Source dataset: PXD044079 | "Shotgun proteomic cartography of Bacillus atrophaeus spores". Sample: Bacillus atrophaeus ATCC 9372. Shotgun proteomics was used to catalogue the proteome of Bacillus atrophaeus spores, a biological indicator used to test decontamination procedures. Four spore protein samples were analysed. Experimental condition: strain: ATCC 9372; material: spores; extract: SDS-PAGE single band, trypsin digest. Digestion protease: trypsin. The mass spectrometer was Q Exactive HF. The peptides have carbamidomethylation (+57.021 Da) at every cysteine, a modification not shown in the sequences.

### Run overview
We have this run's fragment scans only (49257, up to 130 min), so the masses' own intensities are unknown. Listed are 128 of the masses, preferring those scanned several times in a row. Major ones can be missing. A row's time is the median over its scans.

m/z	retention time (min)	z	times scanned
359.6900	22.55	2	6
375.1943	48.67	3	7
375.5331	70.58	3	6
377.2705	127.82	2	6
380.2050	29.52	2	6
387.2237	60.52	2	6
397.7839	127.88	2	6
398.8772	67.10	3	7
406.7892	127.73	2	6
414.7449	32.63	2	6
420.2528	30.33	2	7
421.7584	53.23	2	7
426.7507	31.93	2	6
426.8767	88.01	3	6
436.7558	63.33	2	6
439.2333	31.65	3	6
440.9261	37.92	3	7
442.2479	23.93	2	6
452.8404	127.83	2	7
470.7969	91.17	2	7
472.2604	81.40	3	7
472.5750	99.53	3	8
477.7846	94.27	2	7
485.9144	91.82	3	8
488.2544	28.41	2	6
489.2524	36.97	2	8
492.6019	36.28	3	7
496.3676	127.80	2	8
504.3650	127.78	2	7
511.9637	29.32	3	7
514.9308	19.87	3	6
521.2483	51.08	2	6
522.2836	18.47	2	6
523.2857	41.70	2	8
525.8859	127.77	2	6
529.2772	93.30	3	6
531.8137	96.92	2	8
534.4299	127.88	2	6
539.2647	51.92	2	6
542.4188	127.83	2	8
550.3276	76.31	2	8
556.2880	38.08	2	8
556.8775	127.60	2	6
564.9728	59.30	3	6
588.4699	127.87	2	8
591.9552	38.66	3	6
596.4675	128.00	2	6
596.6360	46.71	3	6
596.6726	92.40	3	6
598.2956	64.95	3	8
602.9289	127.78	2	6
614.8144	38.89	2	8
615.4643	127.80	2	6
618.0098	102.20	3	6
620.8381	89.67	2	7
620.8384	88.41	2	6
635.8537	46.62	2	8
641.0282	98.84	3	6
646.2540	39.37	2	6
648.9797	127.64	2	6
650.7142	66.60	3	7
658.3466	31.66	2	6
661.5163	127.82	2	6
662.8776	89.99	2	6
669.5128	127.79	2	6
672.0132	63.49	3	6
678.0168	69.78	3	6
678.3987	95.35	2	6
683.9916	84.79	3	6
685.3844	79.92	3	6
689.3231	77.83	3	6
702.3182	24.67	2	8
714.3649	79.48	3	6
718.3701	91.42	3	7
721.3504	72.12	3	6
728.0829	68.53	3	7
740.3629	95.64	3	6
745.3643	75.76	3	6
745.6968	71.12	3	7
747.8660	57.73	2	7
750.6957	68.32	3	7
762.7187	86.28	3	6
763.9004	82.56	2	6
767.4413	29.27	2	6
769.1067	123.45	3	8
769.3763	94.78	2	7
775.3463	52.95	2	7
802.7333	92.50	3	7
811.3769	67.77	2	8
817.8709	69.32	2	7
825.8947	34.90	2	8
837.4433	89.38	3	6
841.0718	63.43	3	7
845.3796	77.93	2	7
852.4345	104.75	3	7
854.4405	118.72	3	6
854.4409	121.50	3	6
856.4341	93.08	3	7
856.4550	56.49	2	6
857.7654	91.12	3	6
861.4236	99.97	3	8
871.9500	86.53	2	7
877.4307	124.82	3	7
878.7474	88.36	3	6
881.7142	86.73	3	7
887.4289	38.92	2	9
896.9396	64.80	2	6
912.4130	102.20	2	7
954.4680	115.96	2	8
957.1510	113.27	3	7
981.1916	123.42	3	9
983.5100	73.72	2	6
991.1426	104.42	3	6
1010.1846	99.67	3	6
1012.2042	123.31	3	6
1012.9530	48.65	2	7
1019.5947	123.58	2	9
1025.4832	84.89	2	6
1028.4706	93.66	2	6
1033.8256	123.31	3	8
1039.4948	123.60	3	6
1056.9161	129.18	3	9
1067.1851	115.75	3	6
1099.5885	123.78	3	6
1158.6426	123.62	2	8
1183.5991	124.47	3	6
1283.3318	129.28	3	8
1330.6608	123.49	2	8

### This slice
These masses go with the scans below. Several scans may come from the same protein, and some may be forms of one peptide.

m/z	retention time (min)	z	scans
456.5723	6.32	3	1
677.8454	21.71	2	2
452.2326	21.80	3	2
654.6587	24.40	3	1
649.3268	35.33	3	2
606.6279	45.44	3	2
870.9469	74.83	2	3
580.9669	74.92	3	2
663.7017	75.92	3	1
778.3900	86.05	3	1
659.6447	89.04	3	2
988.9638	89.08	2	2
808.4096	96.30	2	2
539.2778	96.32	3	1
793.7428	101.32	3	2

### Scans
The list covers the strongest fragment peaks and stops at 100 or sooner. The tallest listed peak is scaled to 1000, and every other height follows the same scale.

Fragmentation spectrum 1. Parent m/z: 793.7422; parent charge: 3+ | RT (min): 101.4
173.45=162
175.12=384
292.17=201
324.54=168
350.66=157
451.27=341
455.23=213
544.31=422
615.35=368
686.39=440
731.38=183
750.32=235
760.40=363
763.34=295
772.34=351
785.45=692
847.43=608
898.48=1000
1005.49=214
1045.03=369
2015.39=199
Peak annotations:
m/z 175.12: y1
m/z 451.27: y3
m/z 760.40: y6
m/z 847.43: y7
m/z 898.48: y16^2
m/z 292.17: b2
m/z 455.23: b3
Top candidate: YKYEPLGQGFLHVSPPDLYR, probability 90%

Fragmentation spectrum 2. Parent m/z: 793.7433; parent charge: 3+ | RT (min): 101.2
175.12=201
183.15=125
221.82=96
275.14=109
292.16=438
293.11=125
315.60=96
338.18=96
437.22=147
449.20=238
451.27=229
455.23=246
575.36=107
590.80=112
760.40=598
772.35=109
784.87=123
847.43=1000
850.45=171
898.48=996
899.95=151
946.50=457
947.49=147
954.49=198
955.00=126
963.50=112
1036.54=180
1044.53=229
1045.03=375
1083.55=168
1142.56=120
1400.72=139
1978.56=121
Same precursor as scan 1 and at about the same time. Recurring here: that scan's b2, b3, y1, y3, y6, y7 and y16^2.
Peak annotations:
m/z 175.12: y1
m/z 338.18: y2
m/z 451.27: y3
m/z 760.40: y6
m/z 847.43: y7
m/z 946.50: y8
m/z 1083.55: y9
m/z 1400.72: y12
m/z 898.48: y16^2
m/z 1044.53: y18^2
m/z 292.16: b2
m/z 455.23: b3
m/z 954.49: y17-17^2
m/z 275.14: b2-17
m/z 437.22: b3-18
m/z 293.11: internal YE
m/z 1045.03: y18^2 M+1
Top candidate: YKYEPLGQGFLHVSPPDLYR, probability 99%

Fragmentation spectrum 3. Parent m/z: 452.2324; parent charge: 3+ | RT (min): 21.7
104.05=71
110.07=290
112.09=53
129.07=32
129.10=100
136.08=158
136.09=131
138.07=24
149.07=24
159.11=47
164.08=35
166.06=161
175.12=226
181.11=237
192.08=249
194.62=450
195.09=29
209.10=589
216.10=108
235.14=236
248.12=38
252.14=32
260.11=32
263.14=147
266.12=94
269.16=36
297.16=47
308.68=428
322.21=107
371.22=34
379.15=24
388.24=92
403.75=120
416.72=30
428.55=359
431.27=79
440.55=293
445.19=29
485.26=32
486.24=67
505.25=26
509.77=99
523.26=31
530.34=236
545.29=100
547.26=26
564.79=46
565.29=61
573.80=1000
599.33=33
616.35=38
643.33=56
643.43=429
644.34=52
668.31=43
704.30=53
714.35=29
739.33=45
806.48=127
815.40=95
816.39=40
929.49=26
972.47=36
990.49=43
Peak annotations:
m/z 175.12: y1
m/z 388.24: y3
m/z 194.62: y3^2
m/z 252.14: y4^2
m/z 616.35: y5
m/z 308.68: y5^2
m/z 416.72: y7^2
m/z 509.77: y9^2
m/z 545.29: y10^2
m/z 573.80: y11^2
m/z 428.55: y12^3
m/z 209.10: b2
m/z 266.12: b3
m/z 523.26: b6
m/z 739.33: b8
m/z 485.26: y4-18
m/z 486.24: y4-17
m/z 599.33: y5-17
m/z 714.35: y6-17
m/z 815.40: y7-17
m/z 564.79: y11-18^2
m/z 248.12: b3-18
m/z 505.25: b6-18
m/z 181.11: a2
m/z 129.07: internal GA
m/z 195.09: internal HG
m/z 216.10: internal GAS
m/z 445.19: internal TDID
m/z 110.07: imm(H)
m/z 112.09: imm(R-17)
m/z 565.29: y11-18^2 M+1
Top candidate: AHGASVTDIDGRR, probability 99%

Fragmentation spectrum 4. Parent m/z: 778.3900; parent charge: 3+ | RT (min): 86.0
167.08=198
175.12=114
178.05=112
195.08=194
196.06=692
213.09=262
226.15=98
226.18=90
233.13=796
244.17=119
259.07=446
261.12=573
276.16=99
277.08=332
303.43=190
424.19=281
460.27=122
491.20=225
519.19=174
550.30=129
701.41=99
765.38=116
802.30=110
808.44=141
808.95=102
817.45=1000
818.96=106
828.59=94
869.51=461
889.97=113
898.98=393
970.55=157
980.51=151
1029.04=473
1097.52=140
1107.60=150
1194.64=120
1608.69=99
Peak annotations:
m/z 276.16: y2
m/z 460.27: y4
m/z 701.41: y6
m/z 869.51: y8
m/z 970.55: y9
m/z 1107.60: y10
m/z 1194.64: y11
m/z 817.45: y15^2
m/z 898.98: y16^2
m/z 980.51: y17^2
m/z 1029.04: y18^2
m/z 277.08: b2
m/z 808.44: y15-18^2
m/z 889.97: y16-18^2
m/z 213.09: b2-64
m/z 259.07: b2-18
m/z 519.19: b4-18
m/z 233.13: internal PY-28
m/z 261.12: internal PY
m/z 424.19: internal PYY
Top candidate: EM[+15.9949]PYYPLTQSHTPAIQLAEK, probability 99%

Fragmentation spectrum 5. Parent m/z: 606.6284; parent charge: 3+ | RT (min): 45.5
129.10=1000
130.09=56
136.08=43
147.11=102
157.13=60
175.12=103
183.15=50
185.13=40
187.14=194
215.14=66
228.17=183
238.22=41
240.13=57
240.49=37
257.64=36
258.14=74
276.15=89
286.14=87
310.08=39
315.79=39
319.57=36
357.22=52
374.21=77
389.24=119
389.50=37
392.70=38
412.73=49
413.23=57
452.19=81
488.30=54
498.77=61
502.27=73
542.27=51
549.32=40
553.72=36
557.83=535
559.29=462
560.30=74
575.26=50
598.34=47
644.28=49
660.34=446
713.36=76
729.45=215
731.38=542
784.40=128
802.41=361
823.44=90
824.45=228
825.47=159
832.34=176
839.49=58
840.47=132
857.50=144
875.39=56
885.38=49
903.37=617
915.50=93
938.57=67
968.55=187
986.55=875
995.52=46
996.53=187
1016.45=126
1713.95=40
Peak annotations:
m/z 175.12: y1
m/z 374.21: y3
m/z 502.27: y4
m/z 559.29: y5
m/z 660.34: y6
m/z 731.38: y7
m/z 802.41: y8
m/z 915.50: y9
m/z 986.55: y10
m/z 644.28: b6
m/z 832.34: b8
m/z 903.37: b9
m/z 452.19: b9^2
m/z 1016.45: b10
m/z 542.27: y5-17
m/z 713.36: y7-18
m/z 784.40: y8-18
m/z 392.70: y8-18^2
m/z 968.55: y10-18
m/z 885.38: b9-18
m/z 875.39: a9
m/z 157.13: internal AL-28
m/z 185.13: internal AL
m/z 136.08: imm(Y)
Top candidate: AYHGNTMGALAATGQAQR, probability 99%

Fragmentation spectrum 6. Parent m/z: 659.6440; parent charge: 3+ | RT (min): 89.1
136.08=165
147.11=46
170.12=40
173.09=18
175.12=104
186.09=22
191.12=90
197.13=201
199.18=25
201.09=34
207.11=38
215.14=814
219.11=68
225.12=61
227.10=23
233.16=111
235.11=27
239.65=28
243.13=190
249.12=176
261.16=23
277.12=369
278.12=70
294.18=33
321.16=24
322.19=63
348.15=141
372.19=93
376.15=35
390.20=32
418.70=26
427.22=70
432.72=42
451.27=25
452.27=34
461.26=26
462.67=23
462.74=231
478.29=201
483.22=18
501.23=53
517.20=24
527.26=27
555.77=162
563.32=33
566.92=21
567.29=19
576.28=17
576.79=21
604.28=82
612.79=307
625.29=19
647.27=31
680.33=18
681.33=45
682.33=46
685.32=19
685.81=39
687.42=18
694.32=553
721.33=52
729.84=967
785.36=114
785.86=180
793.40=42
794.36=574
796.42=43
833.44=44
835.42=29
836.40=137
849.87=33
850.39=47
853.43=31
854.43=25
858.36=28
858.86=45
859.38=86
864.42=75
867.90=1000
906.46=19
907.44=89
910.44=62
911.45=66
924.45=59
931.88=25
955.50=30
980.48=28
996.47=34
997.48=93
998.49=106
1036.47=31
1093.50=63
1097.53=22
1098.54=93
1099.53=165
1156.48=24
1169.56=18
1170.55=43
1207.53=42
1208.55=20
Peak annotations:
m/z 175.12: y1
m/z 322.19: y2
m/z 478.29: y3
m/z 239.65: y3^2
m/z 853.43: y6
m/z 427.22: y6^2
m/z 462.74: y7^2
m/z 527.26: y8^2
m/z 555.77: y9^2
m/z 612.79: y10^2
m/z 694.32: y11^2
m/z 729.84: y12^2
m/z 794.36: y13^2
m/z 867.90: y14^2
m/z 924.45: y15^2
m/z 243.13: b2
m/z 390.20: b3
m/z 461.26: y3-17
m/z 835.42: y6-18
m/z 836.40: y6-17
m/z 418.70: y6-17^2
m/z 906.46: y7-18
m/z 907.44: y7-17
m/z 1093.50: y9-17
m/z 604.28: y10-17^2
m/z 685.32: y11-18^2
m/z 685.81: y11-17^2
m/z 721.33: y12-17^2
m/z 785.36: y13-18^2
m/z 859.38: y14-17^2
m/z 225.12: b2-18
m/z 372.19: b3-18
m/z 501.23: b4-18
m/z 215.14: a2
m/z 173.09: internal EA-28
m/z 201.09: internal EA
m/z 207.11: internal AY-28
m/z 233.16: internal IF-28
m/z 235.11: internal AY
m/z 249.12: internal FE-28
m/z 261.16: internal IF
m/z 277.12: internal FE
m/z 348.15: internal FEA
m/z 376.15: internal PYD
m/z 136.08: imm(Y)
m/z 785.86: y13-18^2 M+1
Top candidate: EIFEAYNGEAPYDRFR, probability 99%

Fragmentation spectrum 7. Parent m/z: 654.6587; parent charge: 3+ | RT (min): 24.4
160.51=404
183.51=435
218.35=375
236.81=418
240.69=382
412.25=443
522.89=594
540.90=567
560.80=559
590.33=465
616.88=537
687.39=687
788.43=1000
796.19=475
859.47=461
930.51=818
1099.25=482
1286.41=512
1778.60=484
Peak annotations:
m/z 687.39: y6
m/z 788.43: y7
m/z 859.47: y8
m/z 930.51: y9
Top candidate: AYHGNTM[+15.9949]GALAATGQAQRK, probability 60%

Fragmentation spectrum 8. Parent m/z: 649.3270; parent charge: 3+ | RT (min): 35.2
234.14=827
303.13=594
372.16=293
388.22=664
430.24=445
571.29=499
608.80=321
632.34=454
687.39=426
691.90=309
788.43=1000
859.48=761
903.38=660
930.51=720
Against scan 5, the neutral mass is about 128.10 Da heavier. Shared peaks include that scan's b9. Moved by the same mass: that scan's y5 to 687.39 (y6 here), y6 to 788.43 (y7 here), y7 to 859.48 (y8 here), y8 to 930.51 (y9 here).
Peak annotations:
m/z 687.39: y6
m/z 788.43: y7
m/z 859.48: y8
m/z 430.24: y8^2
m/z 930.51: y9
m/z 372.16: b3
m/z 903.38: b9
Top candidate: AYHGNTMGALAATGQAQRK, probability 90%

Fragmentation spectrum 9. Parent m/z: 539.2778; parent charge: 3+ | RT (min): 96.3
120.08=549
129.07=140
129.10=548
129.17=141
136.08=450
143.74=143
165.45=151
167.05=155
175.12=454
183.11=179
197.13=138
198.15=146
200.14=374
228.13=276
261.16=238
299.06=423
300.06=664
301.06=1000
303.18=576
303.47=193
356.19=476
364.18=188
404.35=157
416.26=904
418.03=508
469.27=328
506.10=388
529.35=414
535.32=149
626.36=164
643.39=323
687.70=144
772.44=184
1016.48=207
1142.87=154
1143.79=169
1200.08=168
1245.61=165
Peak annotations:
m/z 175.12: y1
m/z 303.18: y2
m/z 416.26: y3
m/z 529.35: y4
m/z 643.39: y5
m/z 228.13: b2
m/z 356.19: b3
m/z 469.27: b4
m/z 626.36: y5-17
m/z 200.14: a2
Top candidate: NLQIMEDENLIQR, probability 99%

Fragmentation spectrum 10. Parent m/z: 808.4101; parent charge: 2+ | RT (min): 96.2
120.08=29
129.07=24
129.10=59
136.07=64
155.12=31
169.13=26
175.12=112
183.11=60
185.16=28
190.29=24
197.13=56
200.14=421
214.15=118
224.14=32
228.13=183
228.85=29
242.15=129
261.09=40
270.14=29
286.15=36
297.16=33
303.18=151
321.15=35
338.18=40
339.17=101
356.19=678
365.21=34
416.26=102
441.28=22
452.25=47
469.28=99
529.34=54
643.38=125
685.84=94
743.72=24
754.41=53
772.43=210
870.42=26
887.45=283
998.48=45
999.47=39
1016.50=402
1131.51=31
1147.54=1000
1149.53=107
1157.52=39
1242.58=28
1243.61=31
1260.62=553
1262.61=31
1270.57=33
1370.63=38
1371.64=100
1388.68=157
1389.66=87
Same neutral mass as scan 9, at another charge and at about the same time. Shared peaks include scan 9's b2, b3, b4, y1, y2, y3, y4 and y5.
Peak annotations:
m/z 175.12: y1
m/z 303.18: y2
m/z 416.26: y3
m/z 529.34: y4
m/z 643.38: y5
m/z 772.43: y6
m/z 887.45: y7
m/z 1016.50: y8
m/z 1147.54: y9
m/z 1260.62: y10
m/z 1388.68: y11
m/z 228.13: b2
m/z 356.19: b3
m/z 469.28: b4
m/z 286.15: y2-17
m/z 870.42: y7-17
m/z 998.48: y8-18
m/z 999.47: y8-17
m/z 1371.64: y11-17
m/z 685.84: y11-18^2
m/z 338.18: b3-18
m/z 339.17: b3-17
m/z 452.25: b4-17
m/z 200.14: a2
m/z 441.28: a4
m/z 214.15: internal LQ-28
m/z 242.15: internal LQ
m/z 261.09: internal ME
Top candidate: NLQIMEDENLIQR, probability 99%

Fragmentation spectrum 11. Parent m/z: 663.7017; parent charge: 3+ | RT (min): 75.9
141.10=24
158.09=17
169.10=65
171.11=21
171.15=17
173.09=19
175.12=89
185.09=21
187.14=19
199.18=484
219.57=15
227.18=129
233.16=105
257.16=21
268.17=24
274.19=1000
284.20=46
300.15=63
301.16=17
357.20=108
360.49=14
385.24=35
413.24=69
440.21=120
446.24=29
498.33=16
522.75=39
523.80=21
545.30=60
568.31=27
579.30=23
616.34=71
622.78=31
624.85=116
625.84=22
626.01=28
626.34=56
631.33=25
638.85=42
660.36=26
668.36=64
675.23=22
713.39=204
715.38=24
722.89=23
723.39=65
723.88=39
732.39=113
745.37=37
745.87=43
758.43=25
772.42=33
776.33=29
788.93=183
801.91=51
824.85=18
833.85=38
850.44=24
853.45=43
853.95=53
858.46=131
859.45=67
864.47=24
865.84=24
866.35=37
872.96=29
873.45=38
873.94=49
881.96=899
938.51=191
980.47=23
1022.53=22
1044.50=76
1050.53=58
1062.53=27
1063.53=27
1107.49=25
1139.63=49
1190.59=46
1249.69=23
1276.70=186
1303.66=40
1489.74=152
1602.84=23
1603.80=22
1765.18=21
Peak annotations:
m/z 175.12: y1
m/z 274.19: y2
m/z 446.24: y4
m/z 545.30: y5
m/z 616.34: y6
m/z 713.39: y7
m/z 357.20: y7^2
m/z 850.44: y8
m/z 568.31: y10^2
m/z 624.85: y11^2
m/z 668.36: y12^2
m/z 732.39: y13^2
m/z 788.93: y14^2
m/z 853.45: y15^2
m/z 881.96: y16^2
m/z 938.51: y17^2
m/z 227.18: b2
m/z 284.20: b3
m/z 413.24: b4
m/z 1139.63: b10
m/z 1276.70: b11
m/z 638.85: b11^2
m/z 722.89: b13^2
m/z 772.42: b14^2
m/z 858.46: b16^2
m/z 158.09: y1-17
m/z 257.16: y2-17
m/z 723.88: y13-17^2
m/z 872.96: y16-18^2
m/z 873.45: y16-17^2
m/z 723.39: b7-18
m/z 199.18: a2
m/z 385.24: a4
m/z 141.10: internal PA-28
m/z 169.10: internal PA
m/z 171.11: internal LG
m/z 268.17: internal PAV
m/z 300.15: internal LGE
m/z 440.21: internal PAVGD
m/z 853.95: y15^2 M+1
Top candidate: LLGELQSLREHPAVGDVR, probability 99%

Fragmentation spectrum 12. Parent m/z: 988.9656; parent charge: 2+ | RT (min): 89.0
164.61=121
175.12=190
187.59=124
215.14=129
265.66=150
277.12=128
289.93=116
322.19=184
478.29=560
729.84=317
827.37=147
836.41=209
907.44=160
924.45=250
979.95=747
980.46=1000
The same neutral mass as scan 6, in a different charge state and at about the same time. Shared peaks include that scan's y1, y2, y3 and y12^2.
Peak annotations:
m/z 175.12: y1
m/z 322.19: y2
m/z 478.29: y3
m/z 924.45: y7
m/z 729.84: y12^2
m/z 836.41: y6-17
m/z 907.44: y7-17
m/z 215.14: a2
m/z 979.95: parent-18^2
m/z 980.46: parent-17^2
m/z 277.12: internal FE
Top candidate: EIFEAYNGEAPYDRFR, probability 90%

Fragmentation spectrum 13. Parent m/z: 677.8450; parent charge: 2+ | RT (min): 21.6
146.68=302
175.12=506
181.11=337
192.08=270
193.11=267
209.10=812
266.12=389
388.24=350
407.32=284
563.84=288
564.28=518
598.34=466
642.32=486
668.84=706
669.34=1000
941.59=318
The same neutral mass as scan 3, in a different charge state and at about the same time. Shared peaks include scan 3's b2, b3, y1 and y3.
Peak annotations:
m/z 175.12: y1
m/z 388.24: y3
m/z 642.32: y12^2
m/z 209.10: b2
m/z 266.12: b3
m/z 598.34: y5-18
m/z 181.11: a2
m/z 668.84: parent-18^2
m/z 669.34: parent-17^2
Top candidate: AHGASVTDIDGRR, probability 90%

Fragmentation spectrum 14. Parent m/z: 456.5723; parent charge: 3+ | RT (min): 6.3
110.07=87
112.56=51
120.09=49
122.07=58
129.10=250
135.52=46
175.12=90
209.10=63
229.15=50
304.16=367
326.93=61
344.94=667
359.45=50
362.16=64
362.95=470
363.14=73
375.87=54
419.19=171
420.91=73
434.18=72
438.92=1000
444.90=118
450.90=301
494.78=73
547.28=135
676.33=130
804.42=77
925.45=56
Peak annotations:
m/z 175.12: y1
m/z 304.16: y2
m/z 419.19: y3
m/z 547.28: y4
m/z 676.33: y5
m/z 804.42: y6
m/z 494.78: y8^2
m/z 375.87: y9^3
m/z 362.16: b3-18
m/z 363.14: b3-17
m/z 434.18: b4-17
m/z 450.90: parent-17^3
m/z 110.07: imm(H)
Top candidate: QNHALKEKDER, probability 99%

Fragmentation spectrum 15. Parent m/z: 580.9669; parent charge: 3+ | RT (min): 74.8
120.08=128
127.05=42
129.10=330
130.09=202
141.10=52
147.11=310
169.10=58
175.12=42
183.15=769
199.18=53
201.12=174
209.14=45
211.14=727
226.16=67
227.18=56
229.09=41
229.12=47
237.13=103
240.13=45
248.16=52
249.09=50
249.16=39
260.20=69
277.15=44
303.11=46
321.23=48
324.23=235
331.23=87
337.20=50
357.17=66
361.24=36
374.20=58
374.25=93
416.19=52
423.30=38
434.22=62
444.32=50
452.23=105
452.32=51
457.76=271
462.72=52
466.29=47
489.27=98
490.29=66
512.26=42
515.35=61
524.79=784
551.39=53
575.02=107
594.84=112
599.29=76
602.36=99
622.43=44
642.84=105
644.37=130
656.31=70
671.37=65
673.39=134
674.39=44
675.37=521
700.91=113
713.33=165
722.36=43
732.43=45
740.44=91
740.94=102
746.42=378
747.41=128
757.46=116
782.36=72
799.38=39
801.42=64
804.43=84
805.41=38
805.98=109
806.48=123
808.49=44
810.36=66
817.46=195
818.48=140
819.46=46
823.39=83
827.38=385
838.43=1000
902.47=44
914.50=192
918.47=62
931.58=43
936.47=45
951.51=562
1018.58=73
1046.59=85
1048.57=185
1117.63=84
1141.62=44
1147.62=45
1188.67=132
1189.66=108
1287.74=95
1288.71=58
Peak annotations:
m/z 147.11: y1
m/z 260.20: y2
m/z 331.23: y3
m/z 444.32: y4
m/z 515.35: y5
m/z 746.42: y7
m/z 817.46: y8
m/z 914.50: y9
m/z 457.76: y9^2
m/z 237.13: b2
m/z 452.23: b4
m/z 599.29: b5
m/z 656.31: b6
m/z 713.33: b7
m/z 357.17: b7^2
m/z 827.38: b8
m/z 462.72: b9^2
m/z 129.10: y1-18
m/z 130.09: y1-17
m/z 434.22: b4-18
m/z 810.36: b8-17
m/z 209.14: a2
m/z 799.38: a8
m/z 229.09: internal GGN
m/z 240.13: internal PAA
m/z 303.11: internal AAC
m/z 416.19: internal ACAL
m/z 120.08: imm(F)
Top candidate: HVNTFGGNPAACALALK, probability 99%
Likely interfering peptide: LPLYGQELTK/2 at m/z 581.33, with b2 211.14, y2 248.16, b3 324.23, y3 361.24, y4 490.29, y7 838.43, y8 951.51, y9 1048.57

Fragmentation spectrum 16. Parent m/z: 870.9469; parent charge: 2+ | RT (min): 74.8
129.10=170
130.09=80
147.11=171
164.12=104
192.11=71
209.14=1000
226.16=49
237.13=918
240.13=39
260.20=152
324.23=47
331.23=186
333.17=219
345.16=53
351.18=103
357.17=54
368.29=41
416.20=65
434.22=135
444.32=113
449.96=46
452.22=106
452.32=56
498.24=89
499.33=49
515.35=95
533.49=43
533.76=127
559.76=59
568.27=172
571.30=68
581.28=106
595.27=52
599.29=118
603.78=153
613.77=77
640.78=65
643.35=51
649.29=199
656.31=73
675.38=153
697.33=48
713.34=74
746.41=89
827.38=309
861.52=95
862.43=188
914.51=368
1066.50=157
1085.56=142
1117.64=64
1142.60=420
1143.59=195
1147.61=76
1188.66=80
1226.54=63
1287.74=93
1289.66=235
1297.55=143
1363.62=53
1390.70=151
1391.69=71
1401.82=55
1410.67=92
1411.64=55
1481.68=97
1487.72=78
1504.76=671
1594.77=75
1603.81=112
The same neutral mass as scan 15, in a different charge state and at about the same time. Recurring here: scan 15's b8, y1, y2, y3, y4, y5, y7 and y9.
Peak annotations:
m/z 147.11: y1
m/z 260.20: y2
m/z 331.23: y3
m/z 444.32: y4
m/z 515.35: y5
m/z 675.38: y6
m/z 746.41: y7
m/z 914.51: y9
m/z 1085.56: y11
m/z 1142.60: y12
m/z 1289.66: y13
m/z 1390.70: y14
m/z 1504.76: y15
m/z 1603.81: y16
m/z 237.13: b2
m/z 351.18: b3
m/z 452.22: b4
m/z 599.29: b5
m/z 656.31: b6
m/z 713.34: b7
m/z 827.38: b8
m/z 498.24: b10^2
m/z 1066.50: b11
m/z 533.76: b11^2
m/z 1226.54: b12
m/z 613.77: b12^2
m/z 1297.55: b13
m/z 649.29: b13^2
m/z 1410.67: b14
m/z 1481.68: b15
m/z 1594.77: b16
m/z 129.10: y1-18
m/z 130.09: y1-17
m/z 1487.72: y15-17
m/z 333.17: b3-18
m/z 434.22: b4-18
m/z 581.28: b5-18
m/z 640.78: b13-17^2
m/z 697.33: b14-17^2
m/z 209.14: a2
m/z 571.30: a5
m/z 862.43: parent-17^2
m/z 240.13: internal PAA
m/z 345.16: internal CAL
m/z 416.20: internal ACAL
Top candidate: HVNTFGGNPAACALALK, probability 99%

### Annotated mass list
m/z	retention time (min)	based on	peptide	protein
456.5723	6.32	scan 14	QNHALKEKDER	Aminotransferase (A0ABM5LUG0)
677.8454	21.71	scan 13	AHGASVTDIDGRR	Aminotransferase (A0ABM5LUG0)
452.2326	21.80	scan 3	AHGASVTDIDGRR	Aminotransferase (A0ABM5LUG0)
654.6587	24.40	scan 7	AYHGNTM[+15.9949]GALAATGQAQRK (uncertain)	Aminotransferase (A0ABM5LUG0), if the peptide is right
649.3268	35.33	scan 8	AYHGNTMGALAATGQAQRK	Aminotransferase (A0ABM5LUG0)
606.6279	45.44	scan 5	AYHGNTMGALAATGQAQR	Aminotransferase (A0ABM5LUG0)
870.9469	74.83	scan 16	HVNTFGGNPAACALALK	Aminotransferase (A0ABM5LUG0)
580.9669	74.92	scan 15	HVNTFGGNPAACALALK	Aminotransferase (A0ABM5LUG0)
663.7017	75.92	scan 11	LLGELQSLREHPAVGDVR	Aminotransferase (A0ABM5LUG0)
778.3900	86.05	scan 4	EM[+15.9949]PYYPLTQSHTPAIQLAEK	Aminotransferase (A0ABM5LUG0)
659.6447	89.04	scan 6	EIFEAYNGEAPYDRFR	Aminotransferase (A0ABM5LUG0)
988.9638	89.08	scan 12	EIFEAYNGEAPYDRFR	Aminotransferase (A0ABM5LUG0)
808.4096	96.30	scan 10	NLQIMEDENLIQR	Aminotransferase (A0ABM5LUG0)
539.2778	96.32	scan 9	NLQIMEDENLIQR	Aminotransferase (A0ABM5LUG0)
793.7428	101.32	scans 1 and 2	YKYEPLGQGFLHVSPPDLYR	Aminotransferase (A0ABM5LUG0)

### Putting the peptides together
- Scans 1, 2, 3, 4, 5, 6, 8, 9, 10, 11, 12, 13, 14, 15 and 16: 10 peptides of Aminotransferase (BATR1942_02230, A0ABM5LUG0). These scans cover residues 4-14, 34-46, 76-95, 144-182, 293-338 and 346-363 of its 443 residues. Scan 7 may belong here too.